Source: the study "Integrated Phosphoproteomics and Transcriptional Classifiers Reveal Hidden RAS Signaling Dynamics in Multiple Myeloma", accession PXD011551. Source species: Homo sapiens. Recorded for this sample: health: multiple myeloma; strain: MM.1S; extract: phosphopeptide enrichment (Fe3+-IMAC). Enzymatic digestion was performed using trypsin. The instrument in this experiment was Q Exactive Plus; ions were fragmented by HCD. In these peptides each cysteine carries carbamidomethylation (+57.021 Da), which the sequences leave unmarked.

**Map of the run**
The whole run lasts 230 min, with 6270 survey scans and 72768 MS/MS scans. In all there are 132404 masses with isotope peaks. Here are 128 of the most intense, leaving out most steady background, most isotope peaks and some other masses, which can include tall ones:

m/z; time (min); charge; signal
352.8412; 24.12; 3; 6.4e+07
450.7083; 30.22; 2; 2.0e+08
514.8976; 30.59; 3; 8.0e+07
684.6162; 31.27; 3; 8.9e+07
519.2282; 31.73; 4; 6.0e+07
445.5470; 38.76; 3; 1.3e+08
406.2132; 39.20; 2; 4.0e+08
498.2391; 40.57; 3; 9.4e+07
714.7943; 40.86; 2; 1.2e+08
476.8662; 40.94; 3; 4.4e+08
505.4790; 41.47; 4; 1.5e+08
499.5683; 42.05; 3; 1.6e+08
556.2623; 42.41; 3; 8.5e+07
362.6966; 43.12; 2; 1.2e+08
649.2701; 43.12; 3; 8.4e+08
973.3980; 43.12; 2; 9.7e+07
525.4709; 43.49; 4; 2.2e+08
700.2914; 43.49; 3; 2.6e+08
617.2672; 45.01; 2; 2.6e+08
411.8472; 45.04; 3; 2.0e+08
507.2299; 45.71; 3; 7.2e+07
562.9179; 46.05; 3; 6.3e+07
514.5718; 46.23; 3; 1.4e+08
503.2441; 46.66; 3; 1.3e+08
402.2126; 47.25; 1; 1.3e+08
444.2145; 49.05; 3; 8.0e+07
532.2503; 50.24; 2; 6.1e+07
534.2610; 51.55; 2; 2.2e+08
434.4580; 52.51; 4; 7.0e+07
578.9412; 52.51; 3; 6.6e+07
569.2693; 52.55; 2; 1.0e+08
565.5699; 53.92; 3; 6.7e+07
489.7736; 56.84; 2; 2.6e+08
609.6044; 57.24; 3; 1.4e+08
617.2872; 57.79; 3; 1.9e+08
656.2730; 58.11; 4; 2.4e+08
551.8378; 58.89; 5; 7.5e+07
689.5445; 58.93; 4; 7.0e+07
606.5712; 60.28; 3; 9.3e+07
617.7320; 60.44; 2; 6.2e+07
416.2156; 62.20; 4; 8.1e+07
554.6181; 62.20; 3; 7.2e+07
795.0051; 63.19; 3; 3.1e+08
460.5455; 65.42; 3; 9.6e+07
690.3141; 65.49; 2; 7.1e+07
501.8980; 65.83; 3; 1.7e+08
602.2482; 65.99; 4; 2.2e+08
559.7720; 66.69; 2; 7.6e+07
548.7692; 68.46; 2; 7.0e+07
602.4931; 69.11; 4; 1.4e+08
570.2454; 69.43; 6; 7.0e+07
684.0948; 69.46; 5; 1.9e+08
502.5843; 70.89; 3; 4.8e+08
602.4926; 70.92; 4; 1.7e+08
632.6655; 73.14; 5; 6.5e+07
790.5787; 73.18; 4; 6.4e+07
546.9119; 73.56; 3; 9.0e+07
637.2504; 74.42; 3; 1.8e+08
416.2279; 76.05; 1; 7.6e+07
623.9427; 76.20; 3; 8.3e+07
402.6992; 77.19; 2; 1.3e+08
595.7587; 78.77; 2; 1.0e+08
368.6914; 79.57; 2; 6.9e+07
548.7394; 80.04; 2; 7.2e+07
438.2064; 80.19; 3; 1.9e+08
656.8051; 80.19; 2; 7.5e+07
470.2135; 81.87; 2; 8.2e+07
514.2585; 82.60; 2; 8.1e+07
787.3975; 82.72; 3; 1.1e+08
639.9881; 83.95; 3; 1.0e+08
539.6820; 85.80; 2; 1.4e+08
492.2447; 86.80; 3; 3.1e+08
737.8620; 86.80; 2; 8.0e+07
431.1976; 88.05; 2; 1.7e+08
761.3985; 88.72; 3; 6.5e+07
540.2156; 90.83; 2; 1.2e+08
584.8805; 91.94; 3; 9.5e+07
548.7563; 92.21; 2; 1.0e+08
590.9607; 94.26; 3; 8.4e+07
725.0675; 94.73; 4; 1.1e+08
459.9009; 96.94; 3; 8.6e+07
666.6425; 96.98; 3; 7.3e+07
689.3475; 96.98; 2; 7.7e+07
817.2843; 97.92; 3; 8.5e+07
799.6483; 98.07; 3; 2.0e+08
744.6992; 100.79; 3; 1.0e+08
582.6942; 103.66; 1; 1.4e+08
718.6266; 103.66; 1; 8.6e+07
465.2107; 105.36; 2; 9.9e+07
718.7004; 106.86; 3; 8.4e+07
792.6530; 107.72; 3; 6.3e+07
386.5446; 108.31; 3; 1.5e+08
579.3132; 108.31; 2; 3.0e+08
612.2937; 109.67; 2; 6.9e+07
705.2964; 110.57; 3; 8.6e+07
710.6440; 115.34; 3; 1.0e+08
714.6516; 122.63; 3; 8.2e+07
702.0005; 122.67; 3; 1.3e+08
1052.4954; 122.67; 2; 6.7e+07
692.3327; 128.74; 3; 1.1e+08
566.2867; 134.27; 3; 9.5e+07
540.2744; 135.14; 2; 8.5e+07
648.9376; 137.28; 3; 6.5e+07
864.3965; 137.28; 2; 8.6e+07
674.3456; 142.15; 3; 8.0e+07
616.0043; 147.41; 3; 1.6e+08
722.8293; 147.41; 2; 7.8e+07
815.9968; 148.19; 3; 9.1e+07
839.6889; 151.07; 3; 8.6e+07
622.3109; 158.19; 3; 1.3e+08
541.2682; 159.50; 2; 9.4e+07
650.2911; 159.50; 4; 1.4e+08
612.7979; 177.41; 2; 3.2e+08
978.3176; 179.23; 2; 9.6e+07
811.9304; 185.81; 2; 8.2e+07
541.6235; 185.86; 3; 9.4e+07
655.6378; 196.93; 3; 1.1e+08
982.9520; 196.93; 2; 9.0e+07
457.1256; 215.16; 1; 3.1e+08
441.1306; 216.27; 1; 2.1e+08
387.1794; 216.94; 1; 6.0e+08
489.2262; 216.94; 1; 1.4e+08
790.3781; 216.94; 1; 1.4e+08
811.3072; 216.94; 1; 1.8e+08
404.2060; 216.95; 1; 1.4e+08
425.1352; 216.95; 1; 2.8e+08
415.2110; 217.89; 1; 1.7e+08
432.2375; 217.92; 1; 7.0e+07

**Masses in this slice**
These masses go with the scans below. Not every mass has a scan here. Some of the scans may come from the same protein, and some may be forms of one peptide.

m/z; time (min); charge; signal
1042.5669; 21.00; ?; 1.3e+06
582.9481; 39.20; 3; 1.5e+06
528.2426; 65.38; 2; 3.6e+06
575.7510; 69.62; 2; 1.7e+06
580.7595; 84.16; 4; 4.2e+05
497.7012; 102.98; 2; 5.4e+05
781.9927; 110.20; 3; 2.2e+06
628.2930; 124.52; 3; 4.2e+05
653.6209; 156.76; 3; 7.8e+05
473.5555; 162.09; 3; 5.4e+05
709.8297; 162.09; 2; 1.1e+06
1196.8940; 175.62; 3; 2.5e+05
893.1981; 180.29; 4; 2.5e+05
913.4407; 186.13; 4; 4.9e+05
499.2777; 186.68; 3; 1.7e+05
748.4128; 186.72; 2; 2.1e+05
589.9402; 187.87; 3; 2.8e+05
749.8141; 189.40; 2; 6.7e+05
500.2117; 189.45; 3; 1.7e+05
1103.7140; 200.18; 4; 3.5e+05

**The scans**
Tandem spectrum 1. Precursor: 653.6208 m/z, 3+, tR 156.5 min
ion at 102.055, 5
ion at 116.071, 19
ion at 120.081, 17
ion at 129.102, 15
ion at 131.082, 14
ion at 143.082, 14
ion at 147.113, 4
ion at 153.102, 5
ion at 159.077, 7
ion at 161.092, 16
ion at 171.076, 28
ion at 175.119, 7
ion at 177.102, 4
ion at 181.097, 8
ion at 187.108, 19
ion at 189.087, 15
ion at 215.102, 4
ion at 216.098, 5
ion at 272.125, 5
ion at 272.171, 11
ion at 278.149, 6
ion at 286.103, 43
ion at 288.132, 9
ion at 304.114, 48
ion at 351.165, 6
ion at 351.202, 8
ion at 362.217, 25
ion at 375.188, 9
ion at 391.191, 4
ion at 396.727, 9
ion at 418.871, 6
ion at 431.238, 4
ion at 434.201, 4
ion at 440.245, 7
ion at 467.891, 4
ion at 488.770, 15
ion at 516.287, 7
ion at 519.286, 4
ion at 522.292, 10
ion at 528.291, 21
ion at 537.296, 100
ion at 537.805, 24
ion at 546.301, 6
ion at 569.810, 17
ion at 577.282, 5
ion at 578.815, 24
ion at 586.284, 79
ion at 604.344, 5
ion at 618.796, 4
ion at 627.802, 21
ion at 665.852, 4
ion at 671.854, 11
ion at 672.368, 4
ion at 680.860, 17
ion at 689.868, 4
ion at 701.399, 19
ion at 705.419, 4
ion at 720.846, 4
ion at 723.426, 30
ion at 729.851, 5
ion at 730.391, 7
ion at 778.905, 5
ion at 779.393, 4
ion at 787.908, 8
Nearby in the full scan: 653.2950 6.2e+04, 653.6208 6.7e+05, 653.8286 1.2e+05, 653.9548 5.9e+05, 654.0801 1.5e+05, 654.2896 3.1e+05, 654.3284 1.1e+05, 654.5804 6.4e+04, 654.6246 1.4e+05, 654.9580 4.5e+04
Candidate peptides:
1. STDVGFT[Phospho]PPSS[Phospho]PPTRPR (95%)
From: Kinesin-like protein KIF21B (KIF21B, O75037)
Assigned peaks: 120.08: immonium F; 161.09: a2; 171.08: b2-H2O; 175.12: y1; 187.11: internal DV-CO; 189.09: b2; 215.10: internal DV; 272.13: internal DVG; 272.17: y2; 286.10: b3-H2O; 304.11: b3; 362.22: y6^2; 396.73: y7-H3PO4^2; 440.25: y8-H3PO4^2; 488.77: y9-H3PO4^2; 537.30: y10-H3PO4^2; 577.28: y10-H2O^2; 586.28: y10^2; 627.80: y11-H3PO4^2; 705.42: y6-H2O; 723.43: y6; 729.85: y13-H3PO4^2

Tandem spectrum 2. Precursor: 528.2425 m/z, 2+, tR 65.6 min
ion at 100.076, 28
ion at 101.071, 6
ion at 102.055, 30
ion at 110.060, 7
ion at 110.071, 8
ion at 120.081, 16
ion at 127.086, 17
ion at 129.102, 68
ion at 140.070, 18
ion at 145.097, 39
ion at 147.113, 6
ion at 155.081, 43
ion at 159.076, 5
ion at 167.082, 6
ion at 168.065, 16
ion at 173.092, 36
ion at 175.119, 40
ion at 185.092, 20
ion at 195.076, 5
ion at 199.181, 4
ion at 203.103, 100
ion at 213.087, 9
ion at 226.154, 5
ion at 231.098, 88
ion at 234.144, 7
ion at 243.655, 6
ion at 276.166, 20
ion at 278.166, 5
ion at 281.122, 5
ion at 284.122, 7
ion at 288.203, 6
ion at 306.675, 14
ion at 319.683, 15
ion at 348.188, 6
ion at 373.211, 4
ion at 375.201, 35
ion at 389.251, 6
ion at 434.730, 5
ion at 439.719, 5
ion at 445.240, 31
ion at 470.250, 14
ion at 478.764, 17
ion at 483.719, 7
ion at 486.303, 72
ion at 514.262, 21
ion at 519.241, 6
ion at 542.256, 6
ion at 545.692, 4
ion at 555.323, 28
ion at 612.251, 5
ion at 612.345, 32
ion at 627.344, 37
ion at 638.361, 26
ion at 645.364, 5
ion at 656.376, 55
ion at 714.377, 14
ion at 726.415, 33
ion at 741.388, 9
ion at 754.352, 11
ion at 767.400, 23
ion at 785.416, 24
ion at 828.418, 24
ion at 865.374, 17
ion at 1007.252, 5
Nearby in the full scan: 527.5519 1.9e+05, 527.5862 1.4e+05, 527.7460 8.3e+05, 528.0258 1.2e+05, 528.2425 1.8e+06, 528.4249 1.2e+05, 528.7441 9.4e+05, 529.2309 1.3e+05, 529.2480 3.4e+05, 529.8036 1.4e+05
Candidate peptides:
1. ATETS[Phospho]PLTR (99%)
From: Kinesin-like protein KIF21B (KIF21B, O75037)
Assigned peaks: 102.06: immonium E; 145.10: a2; 155.08: b2-H2O; 173.09: b2; 175.12: y1; 243.66: y4^2; 276.17: y2; 278.17: y5-H3PO4^2; 284.12: b3-H2O; 389.25: y3; 483.72: y8-H2O^2; 486.30: y4; 519.24: precursor-H2O^2; 555.32: y5-H3PO4; 656.38: y6-H3PO4; 754.35: y6; 785.42: y7-H3PO4

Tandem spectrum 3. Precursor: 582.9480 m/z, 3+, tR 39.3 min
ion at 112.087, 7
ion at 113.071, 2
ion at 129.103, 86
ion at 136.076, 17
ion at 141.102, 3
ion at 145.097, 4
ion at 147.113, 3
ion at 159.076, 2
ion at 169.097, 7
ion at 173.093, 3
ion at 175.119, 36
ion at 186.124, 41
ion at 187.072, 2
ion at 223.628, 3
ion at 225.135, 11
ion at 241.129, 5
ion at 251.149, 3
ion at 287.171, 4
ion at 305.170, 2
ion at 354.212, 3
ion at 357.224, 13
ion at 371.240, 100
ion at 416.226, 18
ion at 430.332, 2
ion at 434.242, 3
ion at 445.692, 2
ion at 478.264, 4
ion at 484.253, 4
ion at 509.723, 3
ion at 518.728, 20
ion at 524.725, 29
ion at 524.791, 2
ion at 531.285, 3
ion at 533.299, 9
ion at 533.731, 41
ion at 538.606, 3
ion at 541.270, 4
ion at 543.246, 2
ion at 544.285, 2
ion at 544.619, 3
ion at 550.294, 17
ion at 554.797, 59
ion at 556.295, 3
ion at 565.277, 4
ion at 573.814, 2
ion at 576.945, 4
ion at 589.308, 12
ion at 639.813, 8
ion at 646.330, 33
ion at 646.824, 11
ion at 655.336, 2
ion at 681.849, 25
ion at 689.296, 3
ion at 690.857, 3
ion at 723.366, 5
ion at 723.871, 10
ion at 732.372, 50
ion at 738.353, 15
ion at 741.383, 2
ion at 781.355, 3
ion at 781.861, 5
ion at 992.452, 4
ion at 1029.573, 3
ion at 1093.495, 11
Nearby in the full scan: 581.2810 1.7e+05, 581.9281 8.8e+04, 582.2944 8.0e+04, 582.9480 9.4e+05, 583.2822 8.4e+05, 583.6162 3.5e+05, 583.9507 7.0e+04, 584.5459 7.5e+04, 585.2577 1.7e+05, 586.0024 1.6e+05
Candidate peptides:
1. GKTANS[Phospho]PGSGARPDPVR (99%)
From: Probable ATP-dependent RNA helicase DDX10 (DDX10, Q13206)
Assigned peaks: 112.09: immonium R-NH3; 145.10: internal TA-CO; 169.10: b2-NH3; 173.09: internal TA; 175.12: y1; 186.12: b2; 287.17: b3; 354.21: y3-NH3; 371.24: y3; 434.24: y8^2; 541.27: b6-H3PO4; 550.29: precursor-H3PO4^3; 554.80: y11^2; 576.95: precursor-H2O^3; 589.31: y12-H3PO4^2; 639.81: b14-H3PO4^2; 646.33: y13-H3PO4^2; 681.85: y14-H3PO4^2; 732.37: y15-H3PO4^2; 781.36: y15^2; 781.86: y15^2+i

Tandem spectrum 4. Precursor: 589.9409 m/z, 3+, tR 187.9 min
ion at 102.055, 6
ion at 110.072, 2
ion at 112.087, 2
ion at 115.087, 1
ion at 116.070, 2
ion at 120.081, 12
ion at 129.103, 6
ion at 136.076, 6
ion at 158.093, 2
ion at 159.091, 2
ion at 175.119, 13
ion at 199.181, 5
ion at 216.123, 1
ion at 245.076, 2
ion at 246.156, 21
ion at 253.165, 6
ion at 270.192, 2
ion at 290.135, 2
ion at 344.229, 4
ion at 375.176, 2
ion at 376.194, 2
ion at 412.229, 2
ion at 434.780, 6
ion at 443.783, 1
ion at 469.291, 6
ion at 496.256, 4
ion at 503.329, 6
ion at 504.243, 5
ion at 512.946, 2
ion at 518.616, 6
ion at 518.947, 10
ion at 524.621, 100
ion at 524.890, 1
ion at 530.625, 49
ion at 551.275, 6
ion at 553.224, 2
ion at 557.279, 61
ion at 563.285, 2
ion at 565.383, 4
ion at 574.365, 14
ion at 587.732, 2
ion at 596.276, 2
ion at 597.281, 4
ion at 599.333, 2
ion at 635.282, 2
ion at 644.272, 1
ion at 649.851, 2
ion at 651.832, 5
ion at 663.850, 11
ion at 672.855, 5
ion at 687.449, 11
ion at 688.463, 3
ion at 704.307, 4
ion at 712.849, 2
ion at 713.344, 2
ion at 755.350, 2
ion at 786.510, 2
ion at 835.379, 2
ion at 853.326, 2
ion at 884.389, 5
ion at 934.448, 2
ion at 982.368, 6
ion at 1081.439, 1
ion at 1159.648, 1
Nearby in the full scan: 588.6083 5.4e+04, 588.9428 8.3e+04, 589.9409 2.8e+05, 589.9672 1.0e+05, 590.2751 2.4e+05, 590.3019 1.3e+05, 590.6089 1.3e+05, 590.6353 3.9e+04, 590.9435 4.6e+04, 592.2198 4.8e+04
Candidate peptides:
1. LRLLS[Phospho]FRS[Phospho]MEEAR (99%)
From: Zinc finger ZZ-type and EF-hand domain-containing protein 1 (ZZEF1, O43149)
Assigned peaks: 102.06: immonium E; 112.09: immonium R-NH3; 120.08: immonium F; 158.09: y1-NH3; 175.12: y1; 246.16: y2; 253.17: b2-NH3; 270.19: b2; 434.78: b7-H3PO4^2; 504.24: y4; 553.22: y8^2; 557.28: precursor-H3PO4^3; 565.38: b5-H3PO4; 635.28: y5; 704.31: y6-H3PO4

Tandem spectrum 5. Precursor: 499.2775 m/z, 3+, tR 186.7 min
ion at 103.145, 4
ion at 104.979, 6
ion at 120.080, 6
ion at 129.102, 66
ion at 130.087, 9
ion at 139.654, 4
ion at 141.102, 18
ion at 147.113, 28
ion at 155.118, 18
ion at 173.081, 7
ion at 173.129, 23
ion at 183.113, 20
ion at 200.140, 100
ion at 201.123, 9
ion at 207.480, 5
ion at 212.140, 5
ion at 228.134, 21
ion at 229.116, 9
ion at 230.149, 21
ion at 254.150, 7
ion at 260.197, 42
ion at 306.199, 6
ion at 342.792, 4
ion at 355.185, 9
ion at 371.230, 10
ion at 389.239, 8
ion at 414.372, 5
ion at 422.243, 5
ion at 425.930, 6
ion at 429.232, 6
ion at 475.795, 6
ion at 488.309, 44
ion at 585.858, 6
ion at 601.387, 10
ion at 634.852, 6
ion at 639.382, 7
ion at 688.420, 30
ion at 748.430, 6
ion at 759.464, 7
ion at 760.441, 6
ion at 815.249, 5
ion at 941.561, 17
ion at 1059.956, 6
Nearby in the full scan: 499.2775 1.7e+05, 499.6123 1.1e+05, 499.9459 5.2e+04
Candidate peptides:
1. NITKS[Phospho]LASLVEIK (85%)
2. NIT[Phospho]KSLASLVEIK (10%)
From: Kinesin-like protein KIF21B (KIF21B, O75037)
Assigned peaks (top candidate): 129.10: y1-H2O; 130.09: y1-NH3; 147.11: y1; 173.13: internal SL-CO; 183.11: internal SL-H2O; 200.14: a2; 201.12: internal SL; 212.14: internal TK-H2O; 228.13: b2; 229.12: internal VE; 230.15: internal TK; 260.20: y2; 371.23: y3-H2O; 389.24: y3; 429.23: internal SLVE; 488.31: y4; 585.86: y11-H3PO4^2; 601.39: y5; 634.85: y11^2; 639.38: b6-H3PO4; 688.42: y6; 759.46: y7; 941.56: y9-H3PO4

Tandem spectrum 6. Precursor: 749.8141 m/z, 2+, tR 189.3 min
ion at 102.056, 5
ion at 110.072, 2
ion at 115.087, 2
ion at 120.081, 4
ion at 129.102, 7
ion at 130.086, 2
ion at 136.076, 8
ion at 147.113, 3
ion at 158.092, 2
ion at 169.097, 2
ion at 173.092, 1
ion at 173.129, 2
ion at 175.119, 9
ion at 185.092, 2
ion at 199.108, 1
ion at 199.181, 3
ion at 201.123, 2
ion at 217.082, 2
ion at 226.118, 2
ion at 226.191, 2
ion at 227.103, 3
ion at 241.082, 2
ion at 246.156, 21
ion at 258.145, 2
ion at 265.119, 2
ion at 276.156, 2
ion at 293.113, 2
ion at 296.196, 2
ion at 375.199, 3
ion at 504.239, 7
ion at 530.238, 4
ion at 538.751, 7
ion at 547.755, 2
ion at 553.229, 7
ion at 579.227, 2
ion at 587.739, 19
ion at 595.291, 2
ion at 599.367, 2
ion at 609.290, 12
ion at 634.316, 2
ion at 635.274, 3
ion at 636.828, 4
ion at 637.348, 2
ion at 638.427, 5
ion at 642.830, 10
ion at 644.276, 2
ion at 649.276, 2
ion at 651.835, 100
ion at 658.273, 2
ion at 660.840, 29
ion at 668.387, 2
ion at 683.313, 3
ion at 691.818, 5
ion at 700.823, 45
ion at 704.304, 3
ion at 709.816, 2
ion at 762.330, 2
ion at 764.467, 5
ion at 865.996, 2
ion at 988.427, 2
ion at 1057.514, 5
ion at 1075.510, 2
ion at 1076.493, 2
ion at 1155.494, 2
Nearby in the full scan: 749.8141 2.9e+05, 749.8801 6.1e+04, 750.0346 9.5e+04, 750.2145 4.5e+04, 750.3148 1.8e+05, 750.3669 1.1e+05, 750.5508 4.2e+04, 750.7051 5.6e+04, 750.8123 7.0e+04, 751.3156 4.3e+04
Compared with scan 4, this peptide measures about 269.19 Da lighter. Shared peaks include that scan's y1, y2, y4 and y8^2.
Candidate peptides:
1. LLS[Phospho]FRS[Phospho]MEEAR (99%)
From: Zinc finger ZZ-type and EF-hand domain-containing protein 1 (ZZEF1, O43149)
Assigned peaks: 102.06: immonium E; 120.08: immonium F; 158.09: y1-NH3; 175.12: y1; 199.18: a2; 246.16: y2; 296.20: b3-H3PO4; 375.20: y3; 504.24: y4; 553.23: y8^2; 587.74: y9-H3PO4^2; 599.37: b5-H3PO4; 644.28: y10-H3PO4^2; 700.82: precursor-H3PO4^2; 704.30: y6-H3PO4; 1155.49: b9-H3PO4

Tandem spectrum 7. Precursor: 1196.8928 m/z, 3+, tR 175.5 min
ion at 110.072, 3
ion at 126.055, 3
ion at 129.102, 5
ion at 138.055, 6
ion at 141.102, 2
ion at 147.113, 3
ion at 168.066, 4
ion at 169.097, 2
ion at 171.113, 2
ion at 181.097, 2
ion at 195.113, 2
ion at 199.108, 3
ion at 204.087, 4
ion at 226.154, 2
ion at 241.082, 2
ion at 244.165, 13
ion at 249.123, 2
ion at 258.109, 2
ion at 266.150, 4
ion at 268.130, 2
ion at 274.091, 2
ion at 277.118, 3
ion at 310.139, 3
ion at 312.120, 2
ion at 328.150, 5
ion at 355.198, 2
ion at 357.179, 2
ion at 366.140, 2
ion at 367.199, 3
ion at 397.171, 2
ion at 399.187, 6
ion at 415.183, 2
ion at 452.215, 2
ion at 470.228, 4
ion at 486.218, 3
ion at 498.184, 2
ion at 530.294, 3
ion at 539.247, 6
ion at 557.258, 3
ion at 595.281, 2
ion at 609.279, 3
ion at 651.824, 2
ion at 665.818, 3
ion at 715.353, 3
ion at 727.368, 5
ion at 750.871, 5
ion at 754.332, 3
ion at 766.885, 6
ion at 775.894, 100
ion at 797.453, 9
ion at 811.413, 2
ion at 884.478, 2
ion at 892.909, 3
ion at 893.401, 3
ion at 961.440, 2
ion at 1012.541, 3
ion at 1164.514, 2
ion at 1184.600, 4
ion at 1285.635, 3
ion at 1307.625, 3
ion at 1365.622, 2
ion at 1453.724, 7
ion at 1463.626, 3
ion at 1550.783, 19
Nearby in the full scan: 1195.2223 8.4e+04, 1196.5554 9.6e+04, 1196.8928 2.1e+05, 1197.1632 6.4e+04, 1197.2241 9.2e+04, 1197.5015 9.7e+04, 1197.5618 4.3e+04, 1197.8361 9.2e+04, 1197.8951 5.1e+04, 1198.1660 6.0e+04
Candidate peptides:
1. TSSVVEEHFQASVS[Phospho]PTEAAPPATGDQSPGLGTQPK with an M+1 precursor (35%)
2. TSS[Phospho]VVEEHFQASVSPTEAAPPATGDQSPGLGTQPK with an M+1 precursor (20%)
3. TS[Phospho]SVVEEHFQASVSPTEAAPPATGDQSPGLGTQPK with an M+1 precursor (15%)
4. TSSVVEEHFQAS[Phospho]VSPTEAAPPATGDQSPGLGTQPK with an M+1 precursor (15%)
From: Zinc finger ZZ-type and EF-hand domain-containing protein 1 (ZZEF1, O43149), if the peptide is right
Assigned peaks (top candidate): 110.07: immonium H; 129.10: y1-H2O; 141.10: internal AP-CO; 147.11: y1; 169.10: internal AP; 171.11: internal GL; 181.10: internal PT-H2O; 195.11: internal PP; 199.11: internal PT; 226.15: y2-H2O; 244.17: y2; 258.11: b3-H2O; 266.15: internal APP; 310.14: internal PTE-H2O; 328.15: internal PTE; 355.20: y3-NH3; 357.18: b4-H2O; 367.20: internal PPAT; 399.19: internal PTEA; 470.23: internal PTEAA; 530.29: y5; 539.25: internal PPATGD; 727.37: y15^2; 766.89: y16-H2O^2; 775.89: y16^2; 797.45: y8; 811.41: y17^2; 884.48: y9; 1012.54: y10; 1184.60: y12; 1285.64: y13; 1453.72: y15; 1550.78: y16

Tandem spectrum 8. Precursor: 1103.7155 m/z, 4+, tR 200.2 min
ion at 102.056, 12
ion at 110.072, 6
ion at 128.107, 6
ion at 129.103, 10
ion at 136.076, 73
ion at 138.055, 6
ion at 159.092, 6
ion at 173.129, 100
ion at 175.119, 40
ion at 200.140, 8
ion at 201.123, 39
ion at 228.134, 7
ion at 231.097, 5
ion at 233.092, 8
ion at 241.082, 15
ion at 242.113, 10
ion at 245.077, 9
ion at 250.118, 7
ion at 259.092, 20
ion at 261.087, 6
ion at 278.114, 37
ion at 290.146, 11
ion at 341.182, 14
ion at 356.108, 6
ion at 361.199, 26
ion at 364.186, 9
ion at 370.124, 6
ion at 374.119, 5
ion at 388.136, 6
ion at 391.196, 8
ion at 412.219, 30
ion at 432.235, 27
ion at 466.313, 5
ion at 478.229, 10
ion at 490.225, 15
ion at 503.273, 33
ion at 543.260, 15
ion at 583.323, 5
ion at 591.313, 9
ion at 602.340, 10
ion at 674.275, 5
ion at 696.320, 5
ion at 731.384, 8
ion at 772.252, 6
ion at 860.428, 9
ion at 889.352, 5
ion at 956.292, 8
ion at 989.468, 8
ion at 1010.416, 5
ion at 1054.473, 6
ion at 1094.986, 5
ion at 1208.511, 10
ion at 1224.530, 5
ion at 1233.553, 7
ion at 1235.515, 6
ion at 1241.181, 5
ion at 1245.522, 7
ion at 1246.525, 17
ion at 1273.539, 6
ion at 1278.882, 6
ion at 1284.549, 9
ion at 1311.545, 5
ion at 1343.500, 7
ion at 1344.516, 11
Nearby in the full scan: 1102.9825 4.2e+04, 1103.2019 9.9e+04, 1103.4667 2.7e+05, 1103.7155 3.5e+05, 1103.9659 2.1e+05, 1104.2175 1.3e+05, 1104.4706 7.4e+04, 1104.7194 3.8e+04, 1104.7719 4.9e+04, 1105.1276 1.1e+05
Candidate peptides:
1. SIYNLNEDEELTHYGQSLADIEKHNDIVDS[Phospho]DS[Phospho]DAEDR with an M+2 precursor (75%)
2. SIYNLN[Deamidated]EDEELTHYGQSLADIEKHNDIVDS[Phospho]DS[Phospho]DAEDR with an M+1 precursor (15%)
From: Nucleolar protein 14 (NOP14, P78316)
Assigned peaks (top candidate): 102.06: immonium E; 110.07: immonium H; 136.08: immonium Y; 173.13: a2; 175.12: y1; 200.14: internal NL-CO; 201.12: b2; 228.13: internal NL; 231.10: internal EE-CO; 241.08: internal EE-H2O; 245.08: internal ED; 250.12: internal YN-CO; 259.09: internal EE; 278.11: internal YN; 290.15: y2; 356.11: internal EDE-H2O; 364.19: b3; 374.12: internal EDE; 391.20: internal IYN; 478.23: b4; 490.23: y4; 591.31: b5; 674.28: y6-H3PO4; 772.25: y6; 889.35: y15-H3PO4^2; 956.29: y8-H3PO4; 1010.42: y17-H3PO4^2; 1311.55: y33^3

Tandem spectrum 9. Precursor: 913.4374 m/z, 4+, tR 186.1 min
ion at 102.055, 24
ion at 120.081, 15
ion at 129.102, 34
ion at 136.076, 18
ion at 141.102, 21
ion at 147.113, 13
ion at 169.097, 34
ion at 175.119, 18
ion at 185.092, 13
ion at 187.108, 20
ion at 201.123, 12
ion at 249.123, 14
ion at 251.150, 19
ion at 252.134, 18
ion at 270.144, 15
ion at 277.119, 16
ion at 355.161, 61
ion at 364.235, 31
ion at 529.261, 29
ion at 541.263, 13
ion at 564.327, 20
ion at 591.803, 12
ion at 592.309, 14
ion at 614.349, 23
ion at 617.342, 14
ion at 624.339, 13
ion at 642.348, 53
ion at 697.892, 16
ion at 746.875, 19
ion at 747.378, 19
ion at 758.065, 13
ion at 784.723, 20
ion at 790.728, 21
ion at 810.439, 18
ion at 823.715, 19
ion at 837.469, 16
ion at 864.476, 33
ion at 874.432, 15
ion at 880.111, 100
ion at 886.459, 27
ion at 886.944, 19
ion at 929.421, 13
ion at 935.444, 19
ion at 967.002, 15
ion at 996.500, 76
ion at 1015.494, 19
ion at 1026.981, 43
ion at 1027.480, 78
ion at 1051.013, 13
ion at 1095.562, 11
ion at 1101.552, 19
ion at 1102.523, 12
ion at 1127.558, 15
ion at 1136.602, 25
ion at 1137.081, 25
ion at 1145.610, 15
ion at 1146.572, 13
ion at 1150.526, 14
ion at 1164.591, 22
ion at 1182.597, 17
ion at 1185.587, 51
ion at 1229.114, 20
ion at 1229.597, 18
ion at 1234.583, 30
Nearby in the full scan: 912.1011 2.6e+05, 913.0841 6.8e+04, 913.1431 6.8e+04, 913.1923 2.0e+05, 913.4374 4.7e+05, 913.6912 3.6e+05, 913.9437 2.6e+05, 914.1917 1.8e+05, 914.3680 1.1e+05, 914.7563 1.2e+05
Candidate peptides:
1. LPSSSGLPAADVSPATAEEPLS[Phospho]PST[Phospho]PTRRPPFTR with an M+1 precursor (55%)
2. LPSSSGLPAADVSPATAEEPLS[Phospho]PS[Phospho]TPTRRPPFTR with an M+1 precursor (30%)
From: Zinc finger ZZ-type and EF-hand domain-containing protein 1 (ZZEF1, O43149)
Assigned peaks (top candidate): 102.06: immonium E; 120.08: immonium F; 175.12: y1; 252.13: y4-NH3^2; 270.14: internal PAT; 355.16: internal PAAD; 529.26: b6; 541.26: internal PAADVS; 564.33: y9^2; 614.35: a7; 617.34: y5; 624.34: b7-H2O; 642.35: b7; 697.89: y12-H3PO4^2; 746.88: y12^2; 747.38: y12^2+i; 810.44: b9; 886.46: y15-H3PO4^2; 935.44: y15^2; 996.50: b11; 1015.49: y17-H3PO4^2; 1051.01: y18-H3PO4^2; 1095.56: b12; 1150.53: y19^2; 1164.59: b13-H2O; 1182.60: b13; 1185.59: y21-H3PO4^2; 1234.58: y21^2

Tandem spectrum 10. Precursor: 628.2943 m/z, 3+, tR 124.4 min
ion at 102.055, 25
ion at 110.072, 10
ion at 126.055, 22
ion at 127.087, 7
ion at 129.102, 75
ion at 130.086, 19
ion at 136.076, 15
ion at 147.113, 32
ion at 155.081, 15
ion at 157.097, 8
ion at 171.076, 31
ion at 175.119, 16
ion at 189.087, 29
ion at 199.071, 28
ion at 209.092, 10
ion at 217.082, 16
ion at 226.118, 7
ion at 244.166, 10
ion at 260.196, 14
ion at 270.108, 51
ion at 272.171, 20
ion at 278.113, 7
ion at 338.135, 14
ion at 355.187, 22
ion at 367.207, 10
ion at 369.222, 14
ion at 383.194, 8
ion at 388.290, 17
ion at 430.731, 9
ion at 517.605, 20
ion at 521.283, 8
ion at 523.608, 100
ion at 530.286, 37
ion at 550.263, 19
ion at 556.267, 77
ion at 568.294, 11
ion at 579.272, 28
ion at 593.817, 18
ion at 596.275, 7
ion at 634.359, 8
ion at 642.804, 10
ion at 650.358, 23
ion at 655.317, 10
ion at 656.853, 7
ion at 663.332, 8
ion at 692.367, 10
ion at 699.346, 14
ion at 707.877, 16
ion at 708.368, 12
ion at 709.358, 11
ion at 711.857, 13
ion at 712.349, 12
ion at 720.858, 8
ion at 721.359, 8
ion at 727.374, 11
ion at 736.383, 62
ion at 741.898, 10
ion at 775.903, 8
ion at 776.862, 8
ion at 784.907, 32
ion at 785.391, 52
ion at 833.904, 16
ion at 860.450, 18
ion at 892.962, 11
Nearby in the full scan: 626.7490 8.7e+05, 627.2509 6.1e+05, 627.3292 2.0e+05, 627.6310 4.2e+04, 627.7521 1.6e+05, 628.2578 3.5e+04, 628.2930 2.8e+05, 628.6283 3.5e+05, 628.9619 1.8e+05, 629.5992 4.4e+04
Candidate peptides:
1. ESPGDLTRS[Phospho]PEMDKLK (85%)
2. ESPGDLT[Phospho]RSPEMDKLK (15%)
From: Zinc finger ZZ-type and EF-hand domain-containing protein 1 (ZZEF1, O43149)
Assigned peaks (top candidate): 102.06: a1; 129.10: y1-H2O; 130.09: y1-NH3; 147.11: y1; 189.09: a2; 199.07: b2-H2O; 217.08: b2; 260.20: y2; 270.11: internal PGD; 383.19: internal PGDL; 388.29: y3; 430.73: y7^2; 556.27: y14^3; 593.82: y10-H3PO4^2; 634.36: y5; 642.80: y10^2; 650.36: y11-H3PO4^2; 699.35: y11^2; 707.88: y12-H3PO4^2; 736.38: y13-H3PO4^2; 776.86: y13-NH3^2; 784.91: y14-H3PO4^2; 860.45: y7

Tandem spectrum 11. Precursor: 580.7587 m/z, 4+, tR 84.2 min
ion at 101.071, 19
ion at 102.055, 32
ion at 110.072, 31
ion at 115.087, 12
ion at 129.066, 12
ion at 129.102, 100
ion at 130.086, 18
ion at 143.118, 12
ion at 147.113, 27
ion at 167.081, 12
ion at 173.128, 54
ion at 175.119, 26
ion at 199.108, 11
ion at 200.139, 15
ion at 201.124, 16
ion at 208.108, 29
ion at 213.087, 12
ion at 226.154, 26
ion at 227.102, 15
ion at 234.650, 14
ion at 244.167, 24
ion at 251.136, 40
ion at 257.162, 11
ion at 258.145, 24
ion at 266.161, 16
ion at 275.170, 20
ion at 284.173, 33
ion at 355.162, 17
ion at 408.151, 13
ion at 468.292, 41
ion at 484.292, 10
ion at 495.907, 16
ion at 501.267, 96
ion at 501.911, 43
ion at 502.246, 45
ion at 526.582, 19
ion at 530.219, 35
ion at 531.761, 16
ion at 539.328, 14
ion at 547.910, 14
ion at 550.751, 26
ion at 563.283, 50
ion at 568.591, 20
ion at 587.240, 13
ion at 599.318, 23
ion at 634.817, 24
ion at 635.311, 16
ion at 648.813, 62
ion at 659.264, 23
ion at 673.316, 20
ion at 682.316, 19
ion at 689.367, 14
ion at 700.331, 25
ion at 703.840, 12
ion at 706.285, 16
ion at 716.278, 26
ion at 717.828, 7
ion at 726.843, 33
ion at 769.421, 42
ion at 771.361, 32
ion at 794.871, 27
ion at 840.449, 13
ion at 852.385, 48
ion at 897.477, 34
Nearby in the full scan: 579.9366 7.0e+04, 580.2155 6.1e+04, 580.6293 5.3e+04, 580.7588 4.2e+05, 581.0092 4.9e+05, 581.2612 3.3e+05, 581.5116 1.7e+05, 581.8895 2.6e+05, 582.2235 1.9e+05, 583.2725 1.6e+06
Candidate peptides:
1. GDREEEVERPVSS[Phospho]PGDPEQK (70%)
2. GDREEEVERPVS[Phospho]SPGDPEQK (20%)
From: Zinc finger ZZ-type and EF-hand domain-containing protein 1 (ZZEF1, O43149)
Assigned peaks (top candidate): 101.07: immonium Q; 102.06: immonium E; 129.10: y1-H2O; 130.09: y1-NH3; 147.11: y1; 251.14: y4^2; 257.16: y2-H2O; 258.15: y2-NH3; 275.17: y2; 355.16: internal PEQ; 501.27: y4; 530.22: internal DREE; 550.75: b9^2; 587.24: b5; 648.81: b11^2; 673.32: y6; 716.28: b6; 726.84: b13-H3PO4^2

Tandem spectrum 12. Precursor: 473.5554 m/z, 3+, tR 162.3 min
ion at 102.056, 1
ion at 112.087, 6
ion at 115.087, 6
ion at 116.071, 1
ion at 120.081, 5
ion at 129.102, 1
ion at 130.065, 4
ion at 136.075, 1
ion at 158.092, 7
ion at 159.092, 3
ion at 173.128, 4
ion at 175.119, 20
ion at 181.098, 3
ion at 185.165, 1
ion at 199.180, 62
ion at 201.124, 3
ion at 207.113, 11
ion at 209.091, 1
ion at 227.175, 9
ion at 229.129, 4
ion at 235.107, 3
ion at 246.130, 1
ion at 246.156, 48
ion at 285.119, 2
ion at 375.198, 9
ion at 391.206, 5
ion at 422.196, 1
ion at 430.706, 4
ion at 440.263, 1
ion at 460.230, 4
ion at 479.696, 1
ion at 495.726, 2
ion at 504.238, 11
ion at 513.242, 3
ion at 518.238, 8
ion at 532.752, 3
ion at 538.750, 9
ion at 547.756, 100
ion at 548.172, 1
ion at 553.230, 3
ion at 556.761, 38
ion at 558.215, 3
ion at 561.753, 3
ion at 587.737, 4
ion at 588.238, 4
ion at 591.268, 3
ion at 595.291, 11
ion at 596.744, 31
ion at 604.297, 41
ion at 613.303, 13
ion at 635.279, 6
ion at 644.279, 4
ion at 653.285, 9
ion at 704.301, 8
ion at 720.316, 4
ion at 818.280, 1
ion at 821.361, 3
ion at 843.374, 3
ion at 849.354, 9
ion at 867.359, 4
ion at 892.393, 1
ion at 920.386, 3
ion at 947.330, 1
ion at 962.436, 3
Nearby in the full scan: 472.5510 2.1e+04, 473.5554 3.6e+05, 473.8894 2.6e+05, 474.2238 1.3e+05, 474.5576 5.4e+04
Relative to scan 6, the neutral mass is about 79.97 Da lighter. The peaks in common include scan 6's y1, y2, y3, y4 and y8^2.
Candidate peptides:
1. LLSFRS[Phospho]MEEAR (98%)
From: Zinc finger ZZ-type and EF-hand domain-containing protein 1 (ZZEF1, O43149)
Assigned peaks: 102.06: immonium E; 112.09: immonium R-NH3; 120.08: immonium F; 158.09: y1-NH3; 173.13: internal LS-CO; 175.12: y1; 199.18: a2; 201.12: internal LS; 207.11: internal SF-CO; 227.18: b2; 229.13: y2-NH3; 235.11: internal SF; 246.16: y2; 375.20: y3; 391.21: internal SFR; 430.71: y7-H3PO4^2; 479.70: y7^2; 504.24: y4; 547.76: y9-H3PO4^2; 553.23: y8^2; 587.74: y9-H2O^2; 588.24: y9-H2O^2+i; 596.74: y9^2; 604.30: y10-H3PO4^2; 635.28: y5; 644.28: y10-H2O^2; 653.29: y10^2; 704.30: y6-H3PO4

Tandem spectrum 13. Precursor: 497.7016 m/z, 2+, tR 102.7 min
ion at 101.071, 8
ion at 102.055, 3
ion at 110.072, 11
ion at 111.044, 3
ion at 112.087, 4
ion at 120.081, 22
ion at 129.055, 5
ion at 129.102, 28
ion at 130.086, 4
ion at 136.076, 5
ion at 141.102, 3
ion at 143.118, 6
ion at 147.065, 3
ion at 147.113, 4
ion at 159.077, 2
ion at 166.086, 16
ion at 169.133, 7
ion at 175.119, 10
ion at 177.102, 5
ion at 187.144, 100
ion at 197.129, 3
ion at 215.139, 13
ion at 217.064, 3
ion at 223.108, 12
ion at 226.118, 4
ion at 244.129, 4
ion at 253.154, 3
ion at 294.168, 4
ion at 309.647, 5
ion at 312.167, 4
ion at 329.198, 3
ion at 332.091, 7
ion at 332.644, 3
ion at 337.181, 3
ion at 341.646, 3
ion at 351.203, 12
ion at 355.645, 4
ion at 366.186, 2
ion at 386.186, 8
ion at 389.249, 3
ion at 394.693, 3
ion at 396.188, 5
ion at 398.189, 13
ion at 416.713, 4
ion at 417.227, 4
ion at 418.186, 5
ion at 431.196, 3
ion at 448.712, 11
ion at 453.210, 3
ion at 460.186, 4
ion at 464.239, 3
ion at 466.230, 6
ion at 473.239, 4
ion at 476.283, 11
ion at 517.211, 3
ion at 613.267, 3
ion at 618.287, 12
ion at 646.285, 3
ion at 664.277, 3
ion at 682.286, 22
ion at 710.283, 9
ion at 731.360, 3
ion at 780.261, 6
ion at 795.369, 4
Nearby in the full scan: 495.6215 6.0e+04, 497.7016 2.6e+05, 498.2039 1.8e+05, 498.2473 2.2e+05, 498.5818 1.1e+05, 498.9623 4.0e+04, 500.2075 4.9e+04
Candidate peptides:
1. TLS[Phospho]M[Oxidation]DKGF (99%)
From: Isoform 2 of ATP-dependent 6-phosphofructokinase, liver type (PFKL, P17858-2) (or a close relative)
Assigned peaks: 120.08: immonium F; 166.09: y1; 187.14: a2; 197.13: b2-H2O; 215.14: b2; 223.11: y2; 244.13: internal DK; 341.65: y6-H3PO4^2; 351.20: y3; 398.19: y7-H3PO4^2; 431.20: b4-H3PO4; 448.71: precursor-H3PO4^2; 466.23: y4; 613.27: y5; 682.29: y6-H3PO4; 780.26: y6; 795.37: y7-H3PO4

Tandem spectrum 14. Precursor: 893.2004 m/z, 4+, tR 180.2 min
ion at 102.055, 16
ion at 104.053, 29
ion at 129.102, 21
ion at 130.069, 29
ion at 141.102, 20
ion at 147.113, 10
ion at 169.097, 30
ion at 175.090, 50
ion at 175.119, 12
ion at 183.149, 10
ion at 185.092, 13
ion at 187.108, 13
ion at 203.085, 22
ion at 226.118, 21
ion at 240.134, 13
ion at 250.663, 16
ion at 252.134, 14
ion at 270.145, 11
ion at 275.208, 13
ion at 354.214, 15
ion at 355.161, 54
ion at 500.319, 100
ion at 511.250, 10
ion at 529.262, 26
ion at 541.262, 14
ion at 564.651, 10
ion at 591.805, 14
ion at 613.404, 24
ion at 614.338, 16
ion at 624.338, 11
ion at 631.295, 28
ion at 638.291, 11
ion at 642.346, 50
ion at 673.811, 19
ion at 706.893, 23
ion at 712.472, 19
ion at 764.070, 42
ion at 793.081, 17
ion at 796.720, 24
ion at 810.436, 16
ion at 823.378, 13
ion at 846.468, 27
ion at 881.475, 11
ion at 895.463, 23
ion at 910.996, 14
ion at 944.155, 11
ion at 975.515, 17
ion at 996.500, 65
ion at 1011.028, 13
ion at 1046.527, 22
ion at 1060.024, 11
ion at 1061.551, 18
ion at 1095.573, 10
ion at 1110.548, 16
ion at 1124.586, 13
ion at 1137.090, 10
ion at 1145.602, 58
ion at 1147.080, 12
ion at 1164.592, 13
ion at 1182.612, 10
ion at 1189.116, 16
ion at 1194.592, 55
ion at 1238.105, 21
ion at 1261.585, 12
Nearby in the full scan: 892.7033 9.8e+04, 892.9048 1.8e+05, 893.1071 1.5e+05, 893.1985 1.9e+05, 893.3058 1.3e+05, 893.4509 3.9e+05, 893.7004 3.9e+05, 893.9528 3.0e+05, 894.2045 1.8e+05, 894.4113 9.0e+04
Candidate peptides:
1. LPSSSGLPAADVSPATAEEPLS[Phospho]PSTPTRRPPFTR (85%)
From: Zinc finger ZZ-type and EF-hand domain-containing protein 1 (ZZEF1, O43149)
Assigned peaks: 102.06: immonium E; 141.10: internal PA-CO; 169.10: internal PA; 175.12: y1; 183.15: a2; 185.09: internal PS; 187.11: internal VS; 240.13: internal PAA; 252.13: y4-NH3^2; 270.15: internal PAT; 355.16: internal PAAD; 511.25: b6-H2O; 529.26: b6; 541.26: internal PAADVS; 624.34: b7-H2O; 642.35: b7; 706.89: y12^2; 796.72: y21^3; 810.44: b9; 846.47: y15-H3PO4^2; 881.48: b10; 895.46: y15^2; 911.00: y16-H3PO4^2; 975.52: y17-H3PO4^2; 996.50: b11; 1011.03: y18-H3PO4^2; 1060.02: y18^2; 1061.55: y19-H3PO4^2; 1095.57: b12; 1110.55: y19^2; 1145.60: y21-H3PO4^2; 1164.59: b13-H2O; 1182.61: b13; 1189.12: y22-H3PO4^2; 1194.59: y21^2; 1238.11: y22^2

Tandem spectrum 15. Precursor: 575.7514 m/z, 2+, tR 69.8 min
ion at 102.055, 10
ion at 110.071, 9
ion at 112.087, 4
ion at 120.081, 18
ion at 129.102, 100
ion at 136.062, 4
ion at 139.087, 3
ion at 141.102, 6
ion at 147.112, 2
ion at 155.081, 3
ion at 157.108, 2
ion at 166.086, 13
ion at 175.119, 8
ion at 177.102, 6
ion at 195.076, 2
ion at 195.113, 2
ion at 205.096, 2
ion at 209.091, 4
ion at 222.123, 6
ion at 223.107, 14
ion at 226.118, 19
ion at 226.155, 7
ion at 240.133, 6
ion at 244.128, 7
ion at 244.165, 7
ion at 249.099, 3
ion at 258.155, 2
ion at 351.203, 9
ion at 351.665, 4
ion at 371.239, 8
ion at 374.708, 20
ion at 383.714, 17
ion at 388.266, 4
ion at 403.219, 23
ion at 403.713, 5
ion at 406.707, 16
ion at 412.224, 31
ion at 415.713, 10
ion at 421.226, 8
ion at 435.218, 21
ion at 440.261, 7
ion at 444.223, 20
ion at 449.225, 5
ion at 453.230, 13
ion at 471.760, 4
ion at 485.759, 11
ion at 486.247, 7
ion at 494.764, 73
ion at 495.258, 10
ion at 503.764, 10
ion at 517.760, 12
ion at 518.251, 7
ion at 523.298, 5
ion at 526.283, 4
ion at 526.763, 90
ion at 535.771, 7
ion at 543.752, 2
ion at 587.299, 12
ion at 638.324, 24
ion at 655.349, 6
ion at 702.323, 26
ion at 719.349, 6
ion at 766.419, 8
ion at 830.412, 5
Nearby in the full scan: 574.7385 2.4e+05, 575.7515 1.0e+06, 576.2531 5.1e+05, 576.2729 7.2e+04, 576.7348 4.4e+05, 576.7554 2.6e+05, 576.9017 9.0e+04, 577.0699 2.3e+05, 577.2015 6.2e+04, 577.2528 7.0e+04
Compared with scan 13, this peptide measures about 156.10 Da heavier. Recurring here: scan 13's y1, y2 and y3. Moved by the same mass: that scan's b2 to 371.24 (b3 here).
Candidate peptides:
1. RTLS[Phospho]M[Oxidation]DKGF (99%)
From: Isoform 2 of ATP-dependent 6-phosphofructokinase, liver type (PFKL, P17858-2) (or a close relative)
Assigned peaks: 112.09: immonium R-NH3; 120.08: immonium F; 166.09: y1; 205.10: y2-H2O; 223.11: y2; 258.16: b2; 351.20: y3; 351.67: b6-H3PO4^2; 371.24: b3; 415.71: b7-H3PO4^2; 440.26: b4-H3PO4; 444.22: b8-H3PO4^2; 526.76: precursor-H3PO4^2; 543.75: precursor-CH4SO^2; 587.30: b5-H3PO4; 702.32: b6-H3PO4; 830.41: b7-H3PO4

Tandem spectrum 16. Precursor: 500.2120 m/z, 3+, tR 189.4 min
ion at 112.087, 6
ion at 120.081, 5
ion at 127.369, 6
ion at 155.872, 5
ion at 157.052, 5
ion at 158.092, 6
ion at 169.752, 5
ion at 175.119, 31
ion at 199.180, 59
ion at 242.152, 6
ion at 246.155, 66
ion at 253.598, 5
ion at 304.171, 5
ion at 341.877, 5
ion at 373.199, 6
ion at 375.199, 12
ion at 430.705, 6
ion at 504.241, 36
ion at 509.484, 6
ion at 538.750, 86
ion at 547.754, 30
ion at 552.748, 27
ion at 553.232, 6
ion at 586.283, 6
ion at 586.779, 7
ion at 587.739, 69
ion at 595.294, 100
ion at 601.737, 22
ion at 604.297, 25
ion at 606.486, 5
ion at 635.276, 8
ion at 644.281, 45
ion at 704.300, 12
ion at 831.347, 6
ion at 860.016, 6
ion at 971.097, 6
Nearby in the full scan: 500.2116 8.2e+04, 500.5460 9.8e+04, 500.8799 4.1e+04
The same neutral mass as scan 6, at another charge and at about the same time. The peaks in common include that scan's y1, y2, y3, y4 and y8^2.
Candidate peptides:
1. LLS[Phospho]FRS[Phospho]MEEAR (99%)
From: Zinc finger ZZ-type and EF-hand domain-containing protein 1 (ZZEF1, O43149)
Assigned peaks: 112.09: immonium R-NH3; 120.08: immonium F; 158.09: y1-NH3; 175.12: y1; 199.18: a2; 246.16: y2; 375.20: y3; 430.71: y7-H3PO4^2; 504.24: y4; 553.23: y8^2; 587.74: y9-H3PO4^2; 635.28: y5; 644.28: y10-H3PO4^2; 704.30: y6-H3PO4

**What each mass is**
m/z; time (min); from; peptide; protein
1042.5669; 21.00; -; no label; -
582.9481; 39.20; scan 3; GKTANS[Phospho]PGSGARPDPVR; DDX10
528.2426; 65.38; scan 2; ATETS[Phospho]PLTR; KIF21B
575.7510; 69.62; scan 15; RTLS[Phospho]M[Oxidation]DKGF; PFKL (or a close relative)
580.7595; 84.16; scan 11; GDREEEVERPVSS[Phospho]PGDPEQK (site uncertain); ZZEF1
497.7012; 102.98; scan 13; TLS[Phospho]M[Oxidation]DKGF; PFKL (or a close relative)
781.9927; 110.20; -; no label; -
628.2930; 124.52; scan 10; ESPGDLTRS[Phospho]PEMDKLK (site uncertain); ZZEF1
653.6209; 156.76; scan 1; STDVGFT[Phospho]PPSS[Phospho]PPTRPR; KIF21B
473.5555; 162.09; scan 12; LLSFRS[Phospho]MEEAR; ZZEF1
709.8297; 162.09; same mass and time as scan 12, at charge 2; LLSFRS[Phospho]MEEAR; ZZEF1
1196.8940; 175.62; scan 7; TSSVVEEHFQASVS[Phospho]PTEAAPPATGDQSPGLGTQPK with an M+1 precursor (only a guess); ZZEF1, if the peptide is right
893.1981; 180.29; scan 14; LPSSSGLPAADVSPATAEEPLS[Phospho]PSTPTRRPPFTR; ZZEF1
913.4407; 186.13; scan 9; LPSSSGLPAADVSPATAEEPLS[Phospho]PST[Phospho]PTRRPPFTR with an M+1 precursor (site uncertain); ZZEF1
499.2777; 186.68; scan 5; NITKS[Phospho]LASLVEIK (site uncertain); KIF21B
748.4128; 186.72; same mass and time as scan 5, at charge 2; NITKS[Phospho]LASLVEIK (site uncertain); KIF21B
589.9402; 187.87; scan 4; LRLLS[Phospho]FRS[Phospho]MEEAR; ZZEF1
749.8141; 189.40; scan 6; LLS[Phospho]FRS[Phospho]MEEAR; ZZEF1
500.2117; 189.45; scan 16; LLS[Phospho]FRS[Phospho]MEEAR; ZZEF1
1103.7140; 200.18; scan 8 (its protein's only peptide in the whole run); SIYNLNEDEELTHYGQSLADIEKHNDIVDS[Phospho]DS[Phospho]DAEDR with an M+2 precursor (uncertain); NOP14 (rests on one peptide)

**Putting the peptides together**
- Scans 1, 2 and 5: 3 peptides of Kinesin-like protein KIF21B (KIF21B, O75037). These scans cover residues 1163-1175, 1211-1219 and 1231-1247 of its 1637 residues.
- Scans 4, 6, 9, 10, 11, 12, 14 and 16: 5 peptides of Zinc finger ZZ-type and EF-hand domain-containing protein 1 (ZZEF1, O43149). These scans cover residues 232-247, 1497-1530, 1533-1545 and 2432-2451 of its 2961 residues. Scan 7 may belong here too.
- Scans 13 and 15: 2 peptides of Isoform 2 of ATP-dependent 6-phosphofructokinase, liver type (PFKL, P17858-2). These scans cover residues 819-827 of its 827 residues. Each could also come from a close relative.